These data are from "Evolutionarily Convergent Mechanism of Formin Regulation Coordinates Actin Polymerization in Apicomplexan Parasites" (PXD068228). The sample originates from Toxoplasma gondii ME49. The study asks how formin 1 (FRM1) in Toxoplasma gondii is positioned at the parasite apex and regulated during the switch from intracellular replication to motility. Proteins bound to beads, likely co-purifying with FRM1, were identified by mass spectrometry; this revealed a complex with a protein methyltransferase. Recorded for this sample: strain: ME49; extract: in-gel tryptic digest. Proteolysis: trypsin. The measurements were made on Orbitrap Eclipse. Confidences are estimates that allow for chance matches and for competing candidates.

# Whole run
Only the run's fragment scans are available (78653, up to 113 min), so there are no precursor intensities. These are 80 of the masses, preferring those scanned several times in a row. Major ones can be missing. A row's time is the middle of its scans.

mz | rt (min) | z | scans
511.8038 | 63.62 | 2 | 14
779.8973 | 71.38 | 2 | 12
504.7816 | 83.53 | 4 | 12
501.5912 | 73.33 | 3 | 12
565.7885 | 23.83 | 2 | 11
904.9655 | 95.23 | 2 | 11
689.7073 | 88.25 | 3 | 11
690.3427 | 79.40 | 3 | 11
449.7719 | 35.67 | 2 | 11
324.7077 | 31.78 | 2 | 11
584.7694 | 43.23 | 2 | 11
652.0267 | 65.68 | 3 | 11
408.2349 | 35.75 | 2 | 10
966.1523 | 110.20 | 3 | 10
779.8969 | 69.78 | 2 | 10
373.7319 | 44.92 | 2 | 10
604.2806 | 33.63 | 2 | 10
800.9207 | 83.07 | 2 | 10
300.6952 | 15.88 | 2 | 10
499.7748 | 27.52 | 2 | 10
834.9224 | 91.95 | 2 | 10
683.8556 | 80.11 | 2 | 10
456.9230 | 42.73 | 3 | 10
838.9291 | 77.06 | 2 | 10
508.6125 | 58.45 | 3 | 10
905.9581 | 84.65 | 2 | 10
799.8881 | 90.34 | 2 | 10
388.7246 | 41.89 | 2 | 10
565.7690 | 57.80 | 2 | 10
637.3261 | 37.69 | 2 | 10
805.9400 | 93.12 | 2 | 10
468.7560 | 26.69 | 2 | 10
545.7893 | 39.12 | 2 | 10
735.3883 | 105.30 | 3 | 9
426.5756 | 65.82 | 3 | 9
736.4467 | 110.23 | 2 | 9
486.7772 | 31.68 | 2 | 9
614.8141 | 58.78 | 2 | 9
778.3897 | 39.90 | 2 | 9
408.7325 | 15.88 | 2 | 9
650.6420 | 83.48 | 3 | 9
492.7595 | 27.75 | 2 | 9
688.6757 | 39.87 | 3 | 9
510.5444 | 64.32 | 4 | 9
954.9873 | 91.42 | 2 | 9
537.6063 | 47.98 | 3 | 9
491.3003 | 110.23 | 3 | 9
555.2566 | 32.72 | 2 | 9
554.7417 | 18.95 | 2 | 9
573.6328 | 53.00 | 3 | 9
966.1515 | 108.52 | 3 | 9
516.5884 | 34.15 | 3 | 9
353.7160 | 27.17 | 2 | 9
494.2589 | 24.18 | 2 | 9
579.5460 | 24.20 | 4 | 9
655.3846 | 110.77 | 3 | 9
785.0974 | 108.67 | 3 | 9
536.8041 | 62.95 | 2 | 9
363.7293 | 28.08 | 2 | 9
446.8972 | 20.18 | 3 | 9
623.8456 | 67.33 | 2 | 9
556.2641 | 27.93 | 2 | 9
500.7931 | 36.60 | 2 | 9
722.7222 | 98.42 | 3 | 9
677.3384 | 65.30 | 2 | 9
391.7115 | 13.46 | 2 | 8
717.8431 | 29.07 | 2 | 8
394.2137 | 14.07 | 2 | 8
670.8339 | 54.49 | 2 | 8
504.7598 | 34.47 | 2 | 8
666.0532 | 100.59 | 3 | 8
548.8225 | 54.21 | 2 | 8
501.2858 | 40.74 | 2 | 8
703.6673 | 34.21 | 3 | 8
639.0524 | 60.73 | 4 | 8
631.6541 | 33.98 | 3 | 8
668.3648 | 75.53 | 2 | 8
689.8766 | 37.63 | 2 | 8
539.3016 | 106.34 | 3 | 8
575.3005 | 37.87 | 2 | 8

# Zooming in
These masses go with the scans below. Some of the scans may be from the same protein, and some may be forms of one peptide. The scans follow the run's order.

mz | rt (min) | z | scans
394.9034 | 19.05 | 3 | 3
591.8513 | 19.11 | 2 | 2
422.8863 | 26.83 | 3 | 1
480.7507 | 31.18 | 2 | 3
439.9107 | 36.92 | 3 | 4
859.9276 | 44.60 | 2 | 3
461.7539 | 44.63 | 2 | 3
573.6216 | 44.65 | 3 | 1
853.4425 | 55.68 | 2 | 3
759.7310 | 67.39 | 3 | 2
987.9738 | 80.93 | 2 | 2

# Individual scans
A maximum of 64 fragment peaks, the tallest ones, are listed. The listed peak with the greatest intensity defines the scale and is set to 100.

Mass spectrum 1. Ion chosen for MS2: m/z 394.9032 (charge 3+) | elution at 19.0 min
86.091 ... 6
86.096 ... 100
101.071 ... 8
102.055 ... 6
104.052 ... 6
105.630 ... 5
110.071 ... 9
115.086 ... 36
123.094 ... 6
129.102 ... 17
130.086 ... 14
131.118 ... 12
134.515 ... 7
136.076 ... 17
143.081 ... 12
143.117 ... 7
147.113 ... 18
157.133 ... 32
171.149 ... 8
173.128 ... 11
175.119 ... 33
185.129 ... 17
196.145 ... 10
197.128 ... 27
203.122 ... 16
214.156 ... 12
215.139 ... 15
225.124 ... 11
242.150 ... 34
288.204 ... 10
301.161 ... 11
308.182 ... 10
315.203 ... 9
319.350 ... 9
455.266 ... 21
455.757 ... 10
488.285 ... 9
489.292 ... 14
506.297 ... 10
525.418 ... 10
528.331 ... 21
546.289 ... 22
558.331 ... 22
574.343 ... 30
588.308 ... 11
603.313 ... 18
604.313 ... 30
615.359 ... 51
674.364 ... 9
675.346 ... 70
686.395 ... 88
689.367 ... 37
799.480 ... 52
Best match: AALQLASGRPAK
Probability correct: 99%
Source protein: Signal recognition particle subunit SRP72 (TGME49_275802, S8GJ89)
Fragment assignments:
147.113 y1
315.203 y3
528.331 y5
615.359 y6
308.182 y6²⁺
686.395 y7
799.480 y8
143.081 b2
129.102 y1-H2O
130.086 y1-NH3
455.266 y9-H2O²⁺
455.757 y9-NH3²⁺
115.086 a2
157.133 AL-CO internal
185.129 AL internal
214.156 LQ-CO internal
242.150 LQ internal
301.161 SGR internal
86.096 imm(L/I)
101.071 imm(Q)

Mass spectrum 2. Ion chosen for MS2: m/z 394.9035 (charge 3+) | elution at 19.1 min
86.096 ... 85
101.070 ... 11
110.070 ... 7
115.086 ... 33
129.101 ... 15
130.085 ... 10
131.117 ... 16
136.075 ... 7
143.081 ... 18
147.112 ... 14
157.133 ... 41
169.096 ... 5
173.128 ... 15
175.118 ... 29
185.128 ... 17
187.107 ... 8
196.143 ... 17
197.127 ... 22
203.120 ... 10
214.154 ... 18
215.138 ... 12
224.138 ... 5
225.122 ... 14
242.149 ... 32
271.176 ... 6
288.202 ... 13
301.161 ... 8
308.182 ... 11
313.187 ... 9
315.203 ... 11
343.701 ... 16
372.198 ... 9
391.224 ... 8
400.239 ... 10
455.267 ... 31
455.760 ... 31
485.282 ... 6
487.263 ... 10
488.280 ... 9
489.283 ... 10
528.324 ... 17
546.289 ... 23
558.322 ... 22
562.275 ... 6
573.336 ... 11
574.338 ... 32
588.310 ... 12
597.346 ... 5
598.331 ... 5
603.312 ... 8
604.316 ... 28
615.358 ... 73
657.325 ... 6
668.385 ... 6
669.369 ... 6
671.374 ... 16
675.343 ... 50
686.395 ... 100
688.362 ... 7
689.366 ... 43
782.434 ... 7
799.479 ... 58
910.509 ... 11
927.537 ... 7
Same precursor as scan 1 and at about the same time. Shared peaks include that scan's b2, y1, y3, y5, y6, y6²⁺, y7 and y8.
Best match: AALQLASGRPAK
Probability correct: 99%
Source protein: Signal recognition particle subunit SRP72 (TGME49_275802, S8GJ89)
Fragment assignments:
147.112 y1
315.203 y3
528.324 y5
615.358 y6
308.182 y6²⁺
686.395 y7
343.701 y7²⁺
799.479 y8
400.239 y8²⁺
927.537 y9
143.081 b2
129.101 y1-H2O
130.085 y1-NH3
597.346 y6-H2O
598.331 y6-NH3
668.385 y7-H2O
669.369 y7-NH3
910.509 y9-NH3
455.267 y9-H2O²⁺
455.760 y9-NH3²⁺
115.086 a2
157.133 AL-CO internal
169.096 PA internal
185.128 AL internal
214.154 LQ-CO internal
242.149 LQ internal
301.161 SGR internal
313.187 ALQ internal
372.198 ASGR internal
86.096 imm(L/I)
101.070 imm(Q)

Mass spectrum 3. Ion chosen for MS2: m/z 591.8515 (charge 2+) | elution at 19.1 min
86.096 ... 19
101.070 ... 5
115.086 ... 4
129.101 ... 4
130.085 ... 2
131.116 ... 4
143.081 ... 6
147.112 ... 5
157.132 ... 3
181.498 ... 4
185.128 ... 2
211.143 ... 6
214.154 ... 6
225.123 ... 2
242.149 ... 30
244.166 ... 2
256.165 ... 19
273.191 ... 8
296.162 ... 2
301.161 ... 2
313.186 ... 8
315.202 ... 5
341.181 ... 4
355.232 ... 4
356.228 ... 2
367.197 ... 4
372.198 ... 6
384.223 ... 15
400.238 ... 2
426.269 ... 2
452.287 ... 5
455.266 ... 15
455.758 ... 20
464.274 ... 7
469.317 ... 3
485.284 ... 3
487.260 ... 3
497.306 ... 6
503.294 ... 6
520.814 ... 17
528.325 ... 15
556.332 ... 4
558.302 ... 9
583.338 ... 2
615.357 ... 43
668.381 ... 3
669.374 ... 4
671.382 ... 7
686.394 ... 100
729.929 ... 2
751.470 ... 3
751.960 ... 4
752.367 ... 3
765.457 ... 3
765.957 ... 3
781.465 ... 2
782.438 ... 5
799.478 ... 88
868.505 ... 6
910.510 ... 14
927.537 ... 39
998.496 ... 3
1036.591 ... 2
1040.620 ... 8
Same neutral mass as scan 2, at another charge and at about the same time. Shared peaks include scan 2's y1, y3, y5, y6, y7, y8, y8²⁺ and y9.
Best match: AALQLASGRPAK
Probability correct: 99%
Source protein: Signal recognition particle subunit SRP72 (TGME49_275802, S8GJ89)
Fragment assignments:
147.112 y1
315.202 y3
528.325 y5
615.357 y6
686.394 y7
799.478 y8
400.238 y8²⁺
927.537 y9
464.274 y9²⁺
1040.620 y10
520.814 y10²⁺
556.332 y11²⁺
143.081 b2
256.165 b3
384.223 b4
497.306 b5
868.505 b9
1036.591 b11
129.101 y1-H2O
130.085 y1-NH3
668.381 y7-H2O
669.374 y7-NH3
781.465 y8-H2O
910.510 y9-NH3
455.266 y9-H2O²⁺
455.758 y9-NH3²⁺
367.197 b4-NH3
115.086 a2
356.228 a4
583.338 precursor-NH3²⁺
157.132 AL-CO internal
185.128 AL internal
214.154 LQ-CO internal
242.149 LQ internal
301.161 SGR internal
313.186 ALQ internal
355.232 LQL internal
372.198 ASGR internal
426.269 ALQL internal
86.096 imm(L/I)
101.070 imm(Q)

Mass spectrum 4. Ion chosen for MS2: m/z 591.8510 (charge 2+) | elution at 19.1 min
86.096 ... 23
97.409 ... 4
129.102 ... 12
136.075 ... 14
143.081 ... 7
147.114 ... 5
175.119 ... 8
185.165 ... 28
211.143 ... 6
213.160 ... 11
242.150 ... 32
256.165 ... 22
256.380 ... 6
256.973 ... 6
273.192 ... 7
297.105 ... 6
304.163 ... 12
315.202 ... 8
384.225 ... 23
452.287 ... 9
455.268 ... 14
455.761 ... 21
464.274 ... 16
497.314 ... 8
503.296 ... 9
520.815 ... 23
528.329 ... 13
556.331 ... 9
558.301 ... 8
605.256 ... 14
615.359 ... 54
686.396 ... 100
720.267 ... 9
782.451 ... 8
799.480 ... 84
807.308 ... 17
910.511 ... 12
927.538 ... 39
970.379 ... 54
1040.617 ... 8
Same neutral mass as scan 1, in a different charge state and at about the same time. The peaks in common include that scan's b2, y1, y3, y5, y6, y7 and y8.
Best match: AALQLASGRPAK
Probability correct: 99%
Source protein: Signal recognition particle subunit SRP72 (TGME49_275802, S8GJ89)
Fragment assignments:
147.114 y1
315.202 y3
528.329 y5
615.359 y6
686.396 y7
799.480 y8
927.538 y9
464.274 y9²⁺
1040.617 y10
520.815 y10²⁺
556.331 y11²⁺
143.081 b2
256.165 b3
384.225 b4
497.314 b5
129.102 y1-H2O
782.451 y8-NH3
910.511 y9-NH3
455.268 y9-H2O²⁺
455.761 y9-NH3²⁺
242.150 LQ internal
86.096 imm(L/I)

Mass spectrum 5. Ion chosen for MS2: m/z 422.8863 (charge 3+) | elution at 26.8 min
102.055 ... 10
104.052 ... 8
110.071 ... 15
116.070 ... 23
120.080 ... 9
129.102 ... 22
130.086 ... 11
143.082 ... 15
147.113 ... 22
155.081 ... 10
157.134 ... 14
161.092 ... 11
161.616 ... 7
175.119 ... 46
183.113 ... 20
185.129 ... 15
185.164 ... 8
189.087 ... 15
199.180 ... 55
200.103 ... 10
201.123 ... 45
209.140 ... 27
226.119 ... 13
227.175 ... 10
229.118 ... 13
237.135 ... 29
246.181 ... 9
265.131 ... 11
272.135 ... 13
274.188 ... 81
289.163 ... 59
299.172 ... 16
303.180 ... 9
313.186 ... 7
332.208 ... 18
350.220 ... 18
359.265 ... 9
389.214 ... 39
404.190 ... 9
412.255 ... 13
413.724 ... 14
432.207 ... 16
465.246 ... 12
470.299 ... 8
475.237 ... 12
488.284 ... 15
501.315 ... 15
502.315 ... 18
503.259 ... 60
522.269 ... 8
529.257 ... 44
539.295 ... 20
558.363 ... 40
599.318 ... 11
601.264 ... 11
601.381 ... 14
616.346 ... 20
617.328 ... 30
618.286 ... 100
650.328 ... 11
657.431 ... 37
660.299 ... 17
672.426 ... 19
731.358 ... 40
Best match: HVIDGQEVDVR
Probability correct: 99%
Source protein: RNA recognition motif-containing protein (TGME49_310050, S8EV21)
Fragment assignments:
175.119 y1
274.188 y2
389.214 y3
488.284 y4
617.328 y5
237.135 b2
350.220 b3
465.246 b4
522.269 b5
650.328 b6
599.318 y5-H2O
332.208 b3-H2O
209.140 a2
102.055 imm(E)
110.071 imm(H)

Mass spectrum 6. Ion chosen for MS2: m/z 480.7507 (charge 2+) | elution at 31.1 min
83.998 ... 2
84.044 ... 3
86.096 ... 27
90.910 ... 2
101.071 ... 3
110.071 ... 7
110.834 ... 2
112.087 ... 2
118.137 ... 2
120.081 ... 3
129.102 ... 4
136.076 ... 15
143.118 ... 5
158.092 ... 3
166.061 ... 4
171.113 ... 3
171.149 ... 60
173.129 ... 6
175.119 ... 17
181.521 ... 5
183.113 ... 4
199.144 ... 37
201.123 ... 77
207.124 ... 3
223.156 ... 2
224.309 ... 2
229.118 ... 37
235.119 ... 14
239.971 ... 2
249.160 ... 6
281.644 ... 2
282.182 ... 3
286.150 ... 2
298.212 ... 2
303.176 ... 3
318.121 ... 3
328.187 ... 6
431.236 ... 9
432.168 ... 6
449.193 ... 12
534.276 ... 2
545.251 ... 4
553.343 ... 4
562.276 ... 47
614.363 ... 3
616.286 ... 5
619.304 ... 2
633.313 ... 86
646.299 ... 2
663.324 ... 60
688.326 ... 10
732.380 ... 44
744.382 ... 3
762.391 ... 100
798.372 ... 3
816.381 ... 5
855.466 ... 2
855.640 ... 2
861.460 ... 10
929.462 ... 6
Best match: DLVAMQQR
Probability correct: 99%
Source protein: Signal recognition particle subunit SRP72 (TGME49_275802, S8GJ89)
Fragment assignments:
175.119 y1
303.176 y2
431.236 y3
562.276 y4
281.644 y4²⁺
633.313 y5
732.380 y6
229.118 b2
328.187 b3
158.092 y1-NH3
286.150 y2-NH3
545.251 y4-NH3
616.286 y5-NH3
201.123 a2
143.118 VA-CO internal
171.113 VA internal
84.044 imm(Q-NH3)
86.096 imm(L/I)
101.071 imm(Q)
112.087 imm(R-NH3)
Likely co-fragmented peptide: VVVTLNC[+57.0215]R [z=2] - b2 199.144, b3 298.212, y3 449.193, y5 663.324, y6 762.391, y7 861.460

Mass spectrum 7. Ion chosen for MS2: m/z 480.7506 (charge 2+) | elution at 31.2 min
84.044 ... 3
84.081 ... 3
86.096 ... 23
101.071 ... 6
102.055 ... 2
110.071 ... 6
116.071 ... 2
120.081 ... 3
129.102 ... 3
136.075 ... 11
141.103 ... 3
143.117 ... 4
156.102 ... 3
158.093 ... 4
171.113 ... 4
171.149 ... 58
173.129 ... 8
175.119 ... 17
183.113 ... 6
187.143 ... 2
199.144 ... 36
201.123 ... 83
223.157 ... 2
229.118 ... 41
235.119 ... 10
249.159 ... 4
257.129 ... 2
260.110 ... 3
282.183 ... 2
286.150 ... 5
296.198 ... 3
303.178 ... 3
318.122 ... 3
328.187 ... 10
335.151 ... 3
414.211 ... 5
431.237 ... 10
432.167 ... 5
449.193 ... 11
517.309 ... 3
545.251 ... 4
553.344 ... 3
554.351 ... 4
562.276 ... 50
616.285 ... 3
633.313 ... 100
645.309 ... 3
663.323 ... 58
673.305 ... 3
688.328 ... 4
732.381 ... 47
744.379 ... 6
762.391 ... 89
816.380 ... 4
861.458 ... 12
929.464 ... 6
The same precursor as scan 6 and at about the same time. The peaks in common include scan 6's b2, b3, y1, y2, y3, y4, y5 and y6.
Best match: DLVAMQQR
Probability correct: 99%
Source protein: Signal recognition particle subunit SRP72 (TGME49_275802, S8GJ89)
Fragment assignments:
175.119 y1
303.178 y2
431.237 y3
562.276 y4
633.313 y5
732.381 y6
229.118 b2
328.187 b3
158.093 y1-NH3
286.150 y2-NH3
414.211 y3-NH3
545.251 y4-NH3
616.285 y5-NH3
201.123 a2
143.117 VA-CO internal
171.113 VA internal
84.044 imm(Q-NH3)
86.096 imm(L/I)
101.071 imm(Q)
Likely co-fragmented peptide: VVVTLNC[+57.0215]R [z=2] - b2 199.144, y2 335.151, y3 449.193, y5 663.323, y6 762.391, y7 861.458

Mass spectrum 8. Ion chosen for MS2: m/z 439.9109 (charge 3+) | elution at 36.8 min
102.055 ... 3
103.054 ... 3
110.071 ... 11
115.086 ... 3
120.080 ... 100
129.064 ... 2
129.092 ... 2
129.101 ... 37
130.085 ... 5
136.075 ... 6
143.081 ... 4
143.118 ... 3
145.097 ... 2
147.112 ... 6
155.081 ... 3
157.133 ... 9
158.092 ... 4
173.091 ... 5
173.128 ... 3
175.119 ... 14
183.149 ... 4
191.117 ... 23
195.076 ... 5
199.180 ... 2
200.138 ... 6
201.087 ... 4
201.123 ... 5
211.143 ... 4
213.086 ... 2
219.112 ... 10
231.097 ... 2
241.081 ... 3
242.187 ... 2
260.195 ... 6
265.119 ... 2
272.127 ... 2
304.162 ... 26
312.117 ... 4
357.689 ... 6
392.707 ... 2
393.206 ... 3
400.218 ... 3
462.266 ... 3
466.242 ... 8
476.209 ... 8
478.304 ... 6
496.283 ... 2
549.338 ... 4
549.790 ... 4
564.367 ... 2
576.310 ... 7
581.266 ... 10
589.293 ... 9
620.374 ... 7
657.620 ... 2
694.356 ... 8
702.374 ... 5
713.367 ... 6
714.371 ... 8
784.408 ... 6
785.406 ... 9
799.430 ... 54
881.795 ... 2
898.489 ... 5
Best match: FATAKPLLGDER
Probability correct: 99%
Source protein: RNA recognition motif-containing protein (TGME49_310050, S8EV21)
Fragment assignments:
175.119 y1
304.162 y2
476.209 y4
589.293 y5
702.374 y6
799.430 y7
400.218 y7²⁺
219.112 b2
158.092 y1-NH3
191.117 a2
145.097 AT-CO internal
155.081 AT-H2O internal
173.091 AT internal
183.149 PL-CO internal
200.138 AK internal
211.143 PL internal
102.055 imm(E)
120.080 imm(F)
Likely co-fragmented peptide: FAAEIAHNISSR [z=3] - y4 462.266, y5 576.310, y6 713.367, y7 784.408

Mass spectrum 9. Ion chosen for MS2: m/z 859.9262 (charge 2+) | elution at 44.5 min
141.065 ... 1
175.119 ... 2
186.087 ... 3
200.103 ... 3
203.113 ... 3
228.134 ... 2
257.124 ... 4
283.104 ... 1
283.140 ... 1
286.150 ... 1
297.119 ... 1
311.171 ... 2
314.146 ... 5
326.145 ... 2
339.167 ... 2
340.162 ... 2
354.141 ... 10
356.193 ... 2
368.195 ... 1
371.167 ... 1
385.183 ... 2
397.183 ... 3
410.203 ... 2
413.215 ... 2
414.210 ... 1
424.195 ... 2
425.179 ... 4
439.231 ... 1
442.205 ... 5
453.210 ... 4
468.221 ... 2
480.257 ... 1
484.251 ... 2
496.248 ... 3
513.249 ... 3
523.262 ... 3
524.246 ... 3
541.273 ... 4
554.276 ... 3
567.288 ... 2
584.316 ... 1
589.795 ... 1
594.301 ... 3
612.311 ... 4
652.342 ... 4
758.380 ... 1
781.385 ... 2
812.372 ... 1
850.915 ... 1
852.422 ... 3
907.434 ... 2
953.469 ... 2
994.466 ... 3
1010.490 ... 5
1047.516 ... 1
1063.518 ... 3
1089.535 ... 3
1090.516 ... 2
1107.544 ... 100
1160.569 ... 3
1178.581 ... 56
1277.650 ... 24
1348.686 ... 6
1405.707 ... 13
Best match: GGAQGAVAPGTAEATTGFR
Probability correct: 99%
Source protein: Signal recognition particle subunit SRP72 (TGME49_275802, S8GJ89)
Fragment assignments:
175.119 y1
480.257 y4
652.342 y6
781.385 y7
852.422 y8
953.469 y9
1010.490 y10
1107.544 y11
554.276 y11²⁺
1178.581 y12
589.795 y12²⁺
1277.650 y13
1348.686 y14
1405.707 y15
186.087 b3
314.146 b4
371.167 b5
442.205 b6
541.273 b7
612.311 b8
1089.535 y11-H2O
1090.516 y11-NH3
1160.569 y12-H2O
758.380 y16-H2O²⁺
297.119 b4-NH3
354.141 b5-NH3
424.195 b6-H2O
425.179 b6-NH3
523.262 b7-H2O
524.246 b7-NH3
594.301 b8-H2O
286.150 a4
414.210 a6
584.316 a8
850.915 precursor-H2O²⁺
200.103 AQ internal
228.134 GAV internal
257.124 GAQ internal
356.193 QGAV internal

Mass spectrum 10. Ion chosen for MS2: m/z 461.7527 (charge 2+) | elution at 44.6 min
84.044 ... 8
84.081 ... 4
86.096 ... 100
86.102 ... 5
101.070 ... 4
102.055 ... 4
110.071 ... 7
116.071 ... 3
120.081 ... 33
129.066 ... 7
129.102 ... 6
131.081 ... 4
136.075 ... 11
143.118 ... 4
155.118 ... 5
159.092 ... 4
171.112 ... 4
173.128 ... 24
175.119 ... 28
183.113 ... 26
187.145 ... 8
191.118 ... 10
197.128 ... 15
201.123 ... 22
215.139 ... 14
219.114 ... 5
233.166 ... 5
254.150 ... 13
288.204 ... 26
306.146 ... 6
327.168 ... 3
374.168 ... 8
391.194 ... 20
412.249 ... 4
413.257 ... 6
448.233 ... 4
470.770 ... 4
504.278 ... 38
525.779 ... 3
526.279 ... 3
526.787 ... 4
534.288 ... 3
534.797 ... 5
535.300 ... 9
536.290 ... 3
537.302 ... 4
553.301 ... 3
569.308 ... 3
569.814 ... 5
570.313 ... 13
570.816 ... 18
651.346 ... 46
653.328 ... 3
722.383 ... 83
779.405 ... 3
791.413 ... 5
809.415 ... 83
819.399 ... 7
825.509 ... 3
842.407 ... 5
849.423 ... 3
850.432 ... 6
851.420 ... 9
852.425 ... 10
Best match: LSAFLSER
Probability correct: 99%
Source protein: RNA recognition motif-containing protein (TGME49_310050, S8EV21)
Fragment assignments:
175.119 y1
391.194 y3
504.278 y4
651.346 y5
722.383 y6
809.415 y7
201.123 b2
374.168 y3-NH3
791.413 y7-H2O
183.113 b2-H2O
254.150 b3-H2O
173.128 a2
191.118 AF-CO internal
219.114 AF internal
306.146 SAF internal
84.044 imm(E-H2O)
86.096 imm(L/I)
102.055 imm(E)
120.081 imm(F)

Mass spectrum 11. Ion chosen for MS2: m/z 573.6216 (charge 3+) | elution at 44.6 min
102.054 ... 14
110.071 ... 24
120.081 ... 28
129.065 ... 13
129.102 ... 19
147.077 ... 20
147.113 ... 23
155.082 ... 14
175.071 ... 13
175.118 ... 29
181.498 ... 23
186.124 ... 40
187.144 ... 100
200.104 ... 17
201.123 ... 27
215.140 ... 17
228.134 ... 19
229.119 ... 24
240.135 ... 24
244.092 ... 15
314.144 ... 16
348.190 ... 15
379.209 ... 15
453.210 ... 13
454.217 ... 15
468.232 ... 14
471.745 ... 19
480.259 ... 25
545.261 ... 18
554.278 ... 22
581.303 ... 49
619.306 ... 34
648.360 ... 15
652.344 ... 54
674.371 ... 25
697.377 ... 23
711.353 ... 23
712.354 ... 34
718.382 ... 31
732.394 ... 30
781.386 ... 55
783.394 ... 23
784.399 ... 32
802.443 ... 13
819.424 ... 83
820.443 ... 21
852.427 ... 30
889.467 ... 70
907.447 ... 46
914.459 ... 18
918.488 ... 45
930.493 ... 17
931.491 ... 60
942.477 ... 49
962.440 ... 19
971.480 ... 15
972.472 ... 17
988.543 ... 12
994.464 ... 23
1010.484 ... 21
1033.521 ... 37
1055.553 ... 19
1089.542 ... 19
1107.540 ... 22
Same neutral mass as scan 9, at another charge and at about the same time. Shared peaks include scan 9's y1, y4, y6, y7, y8, y10, y11 and y11²⁺.
Best match: GGAQGAVAPGTAEATTGFR
Probability correct: 99%
Source protein: Signal recognition particle subunit SRP72 (TGME49_275802, S8GJ89)
Fragment assignments:
175.118 y1
379.209 y3
480.259 y4
581.303 y5
652.344 y6
781.386 y7
852.427 y8
1010.484 y10
1107.540 y11
554.278 y11²⁺
314.144 b4
468.232 y9-H2O²⁺
1089.542 y11-H2O
545.261 y11-H2O²⁺
228.134 GAV internal
102.054 imm(E)
120.081 imm(F)

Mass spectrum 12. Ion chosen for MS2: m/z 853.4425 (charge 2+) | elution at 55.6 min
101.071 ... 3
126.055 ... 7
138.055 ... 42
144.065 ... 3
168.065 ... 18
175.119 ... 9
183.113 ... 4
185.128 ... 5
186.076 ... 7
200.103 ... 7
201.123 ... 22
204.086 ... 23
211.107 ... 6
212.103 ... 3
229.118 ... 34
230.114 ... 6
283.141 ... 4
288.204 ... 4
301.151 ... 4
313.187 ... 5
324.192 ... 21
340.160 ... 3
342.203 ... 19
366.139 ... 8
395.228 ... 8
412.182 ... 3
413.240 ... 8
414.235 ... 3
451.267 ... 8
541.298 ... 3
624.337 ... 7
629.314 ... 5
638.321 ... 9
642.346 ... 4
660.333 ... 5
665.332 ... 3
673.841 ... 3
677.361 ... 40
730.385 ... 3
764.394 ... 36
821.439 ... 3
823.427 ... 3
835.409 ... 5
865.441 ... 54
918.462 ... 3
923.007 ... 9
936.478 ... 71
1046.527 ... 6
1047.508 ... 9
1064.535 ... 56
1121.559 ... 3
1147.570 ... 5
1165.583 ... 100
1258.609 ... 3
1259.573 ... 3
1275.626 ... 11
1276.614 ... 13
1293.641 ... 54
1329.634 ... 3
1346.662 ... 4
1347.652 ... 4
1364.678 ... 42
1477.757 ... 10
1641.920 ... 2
Best match: EVLAQTQATSPEYLR
Probability correct: 99%
Source protein: Signal recognition particle subunit SRP72 (TGME49_275802, S8GJ89)
Fragment assignments:
175.119 y1
288.204 y2
451.267 y3
677.361 y5
764.394 y6
865.441 y7
936.478 y8
1064.535 y9
1165.583 y10
1293.641 y11
1364.678 y12
1477.757 y13
229.118 b2
342.203 b3
413.240 b4
541.298 b5
642.346 b6
660.333 y5-NH3
918.462 y8-H2O
1046.527 y9-H2O
1047.508 y9-NH3
1147.570 y10-H2O
1275.626 y11-H2O
1276.614 y11-NH3
638.321 y11-H2O²⁺
1346.662 y12-H2O
1347.652 y12-NH3
673.841 y12-H2O²⁺
730.385 y13-H2O²⁺
211.107 b2-H2O
324.192 b3-H2O
395.228 b4-H2O
624.337 b6-H2O
823.427 b8-H2O
201.123 a2
185.128 LA internal
200.103 AQ internal
212.103 QT-H2O internal
230.114 QT internal
283.141 AQT-H2O internal
301.151 AQT internal
313.187 LAQ internal
414.235 LAQT internal
101.071 imm(Q)

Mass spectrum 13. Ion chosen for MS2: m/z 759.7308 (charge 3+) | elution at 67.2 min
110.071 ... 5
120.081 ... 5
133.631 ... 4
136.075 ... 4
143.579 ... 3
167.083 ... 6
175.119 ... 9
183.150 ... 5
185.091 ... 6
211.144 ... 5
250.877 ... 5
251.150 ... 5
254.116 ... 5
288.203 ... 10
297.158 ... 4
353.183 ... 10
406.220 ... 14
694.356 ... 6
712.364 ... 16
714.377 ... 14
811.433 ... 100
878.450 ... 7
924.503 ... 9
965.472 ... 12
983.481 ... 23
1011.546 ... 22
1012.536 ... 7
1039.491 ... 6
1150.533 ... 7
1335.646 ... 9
Best match: HLLSSSSPSSPSVSLPPAEEIR
Probability correct: 90%
Source protein: Signal recognition particle subunit SRP72 (TGME49_275802, S8GJ89)
Fragment assignments:
175.119 y1
288.203 y2
714.377 y6
811.433 y7
406.220 y7²⁺
924.503 y8
1011.546 y9
251.150 b2
712.364 b7
983.481 b10
694.356 b7-H2O
965.472 b10-H2O
1335.646 b14-H2O
167.083 SP-H2O internal
183.150 LP-CO internal
185.091 SP internal
211.144 LP internal
110.071 imm(H)

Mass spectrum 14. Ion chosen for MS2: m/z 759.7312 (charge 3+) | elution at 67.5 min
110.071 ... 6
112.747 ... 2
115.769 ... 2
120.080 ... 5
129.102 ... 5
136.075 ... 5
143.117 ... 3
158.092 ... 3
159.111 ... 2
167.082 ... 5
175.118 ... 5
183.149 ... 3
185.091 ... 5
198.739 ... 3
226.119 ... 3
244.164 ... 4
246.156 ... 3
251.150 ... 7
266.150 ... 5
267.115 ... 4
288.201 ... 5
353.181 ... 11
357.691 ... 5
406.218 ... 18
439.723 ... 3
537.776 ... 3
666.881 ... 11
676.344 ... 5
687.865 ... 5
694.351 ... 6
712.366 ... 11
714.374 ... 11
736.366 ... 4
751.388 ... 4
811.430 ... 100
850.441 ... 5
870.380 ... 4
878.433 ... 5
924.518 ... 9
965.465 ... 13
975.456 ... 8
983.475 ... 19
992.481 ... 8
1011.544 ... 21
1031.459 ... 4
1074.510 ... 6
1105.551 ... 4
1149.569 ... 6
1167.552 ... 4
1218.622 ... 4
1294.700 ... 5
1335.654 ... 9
The same precursor as scan 13 and at about the same time. Recurring here: scan 13's b10, y1, y2, y6, y7, y7²⁺, y8 and y9.
Best match: HLLSSSSPSSPSVSLPPAEEIR
Probability correct: 90%
Source protein: Signal recognition particle subunit SRP72 (TGME49_275802, S8GJ89)
Fragment assignments:
175.118 y1
288.201 y2
714.374 y6
357.691 y6²⁺
811.430 y7
406.218 y7²⁺
924.518 y8
1011.544 y9
1294.700 y12
676.344 y20³⁺
251.150 b2
712.366 b7
983.475 b10
1167.552 b12
158.092 y1-NH3
694.351 b7-H2O
878.433 b9-H2O
439.723 b9-H2O²⁺
965.465 b10-H2O
1335.654 b14-H2O
167.082 SP-H2O internal
185.091 SP internal
266.150 PPA internal
110.071 imm(H)

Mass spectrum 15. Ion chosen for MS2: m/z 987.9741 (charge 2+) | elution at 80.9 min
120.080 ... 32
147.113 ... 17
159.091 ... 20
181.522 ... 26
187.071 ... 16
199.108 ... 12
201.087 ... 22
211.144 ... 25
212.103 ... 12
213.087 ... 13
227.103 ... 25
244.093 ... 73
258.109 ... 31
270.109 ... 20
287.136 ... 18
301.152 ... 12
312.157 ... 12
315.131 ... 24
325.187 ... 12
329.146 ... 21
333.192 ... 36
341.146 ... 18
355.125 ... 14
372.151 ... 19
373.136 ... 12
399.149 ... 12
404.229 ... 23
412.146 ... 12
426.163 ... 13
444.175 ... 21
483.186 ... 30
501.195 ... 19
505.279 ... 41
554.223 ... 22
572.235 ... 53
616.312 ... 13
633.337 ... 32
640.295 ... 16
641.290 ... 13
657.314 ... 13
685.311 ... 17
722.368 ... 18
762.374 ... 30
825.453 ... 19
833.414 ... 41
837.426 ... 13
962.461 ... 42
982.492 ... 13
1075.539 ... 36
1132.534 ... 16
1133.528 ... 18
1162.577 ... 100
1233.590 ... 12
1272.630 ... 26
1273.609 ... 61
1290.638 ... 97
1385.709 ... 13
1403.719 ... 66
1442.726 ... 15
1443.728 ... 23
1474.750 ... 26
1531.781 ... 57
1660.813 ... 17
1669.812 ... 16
Best match: AGDAEGAIQSLEAEQTAWK
Probability correct: 99%
Source protein: Signal recognition particle subunit SRP72 (TGME49_275802, S8GJ89)
Fragment assignments:
147.113 y1
333.192 y2
404.229 y3
505.279 y4
633.337 y5
762.374 y6
833.414 y7
962.461 y8
1075.539 y9
1162.577 y10
1290.638 y11
1403.719 y12
1474.750 y13
1531.781 y14
1660.813 y15
244.093 b3
315.131 b4
444.175 b5
501.195 b6
572.235 b7
685.311 b8
616.312 y5-NH3
1272.630 y11-H2O
1273.609 y11-NH3
1385.709 y12-H2O
426.163 b5-H2O
483.186 b6-H2O
554.223 b7-H2O
287.136 a4
187.071 DA internal
201.087 AE internal
258.109 EQ internal
301.152 QTA internal
329.146 AEQ internal
373.136 GDAE internal
159.091 imm(W)

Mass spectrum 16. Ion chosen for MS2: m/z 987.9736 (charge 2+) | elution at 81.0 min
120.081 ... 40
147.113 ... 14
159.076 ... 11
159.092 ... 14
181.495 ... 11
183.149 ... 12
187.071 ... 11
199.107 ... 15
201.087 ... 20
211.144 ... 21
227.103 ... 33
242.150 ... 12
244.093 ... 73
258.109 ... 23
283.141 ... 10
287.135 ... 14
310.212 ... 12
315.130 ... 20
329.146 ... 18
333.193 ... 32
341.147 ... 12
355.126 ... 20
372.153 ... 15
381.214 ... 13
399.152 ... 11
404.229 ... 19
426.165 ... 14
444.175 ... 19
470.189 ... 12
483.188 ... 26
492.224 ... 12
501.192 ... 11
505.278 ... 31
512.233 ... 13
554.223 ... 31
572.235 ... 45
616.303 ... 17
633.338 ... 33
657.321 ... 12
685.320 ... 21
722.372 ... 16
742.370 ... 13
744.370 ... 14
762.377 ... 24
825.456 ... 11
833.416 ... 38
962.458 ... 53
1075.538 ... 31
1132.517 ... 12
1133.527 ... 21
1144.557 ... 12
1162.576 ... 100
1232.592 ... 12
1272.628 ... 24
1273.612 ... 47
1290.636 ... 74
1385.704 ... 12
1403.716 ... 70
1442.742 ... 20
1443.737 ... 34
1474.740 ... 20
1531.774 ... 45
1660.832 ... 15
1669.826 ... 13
The same precursor as scan 15 and at about the same time. The peaks in common include that scan's y8, y9, y10, y11, y12, y13, y14 and y15.
Best match: AGDAEGAIQSLEAEQTAWK
Probability correct: 99%
Source protein: Signal recognition particle subunit SRP72 (TGME49_275802, S8GJ89)
Fragment assignments:
147.113 y1
333.193 y2
404.229 y3
505.278 y4
633.338 y5
762.377 y6
833.416 y7
962.458 y8
1075.538 y9
1162.576 y10
1290.636 y11
1403.716 y12
1474.740 y13
1531.774 y14
1660.832 y15
244.093 b3
315.130 b4
444.175 b5
501.192 b6
572.235 b7
685.320 b8
616.303 y5-NH3
744.370 y6-H2O
1144.557 y10-H2O
1272.628 y11-H2O
1273.612 y11-NH3
1385.704 y12-H2O
426.165 b5-H2O
483.188 b6-H2O
554.223 b7-H2O
287.135 a4
657.321 a8
159.076 DA-CO internal
187.071 DA internal
201.087 AE internal
242.150 IQ internal
258.109 EQ internal
329.146 AEQ internal
159.092 imm(W)

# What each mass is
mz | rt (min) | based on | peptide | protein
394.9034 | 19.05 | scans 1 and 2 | AALQLASGRPAK | Signal recognition particle subunit SRP72 (S8GJ89)
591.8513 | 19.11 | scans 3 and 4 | AALQLASGRPAK | Signal recognition particle subunit SRP72 (S8GJ89)
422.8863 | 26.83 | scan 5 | HVIDGQEVDVR | RNA recognition motif-containing protein (S8EV21)
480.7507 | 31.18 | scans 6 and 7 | DLVAMQQR | Signal recognition particle subunit SRP72 (S8GJ89)
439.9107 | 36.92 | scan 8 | FATAKPLLGDER | RNA recognition motif-containing protein (S8EV21)
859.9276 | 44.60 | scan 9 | GGAQGAVAPGTAEATTGFR | Signal recognition particle subunit SRP72 (S8GJ89)
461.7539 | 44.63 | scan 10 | LSAFLSER | RNA recognition motif-containing protein (S8EV21)
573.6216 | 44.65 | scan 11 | GGAQGAVAPGTAEATTGFR | Signal recognition particle subunit SRP72 (S8GJ89)
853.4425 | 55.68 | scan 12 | EVLAQTQATSPEYLR | Signal recognition particle subunit SRP72 (S8GJ89)
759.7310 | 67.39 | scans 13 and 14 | HLLSSSSPSSPSVSLPPAEEIR | Signal recognition particle subunit SRP72 (S8GJ89)
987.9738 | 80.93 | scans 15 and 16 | AGDAEGAIQSLEAEQTAWK | Signal recognition particle subunit SRP72 (S8GJ89)

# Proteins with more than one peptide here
- Scans 1, 2, 3, 4, 6, 7, 9, 11, 12, 13, 14, 15 and 16: 6 peptides of Signal recognition particle subunit SRP72 (TGME49_275802, S8GJ89). These scans cover residues 400-411, 418-439, 490-516, 554-568 and 685-703 of its 730 residues.
- Scans 5, 8 and 10: 3 peptides of RNA recognition motif-containing protein (TGME49_310050, S8EV21). These scans cover residues 158-168, 203-210 and 265-276 of its 458 residues.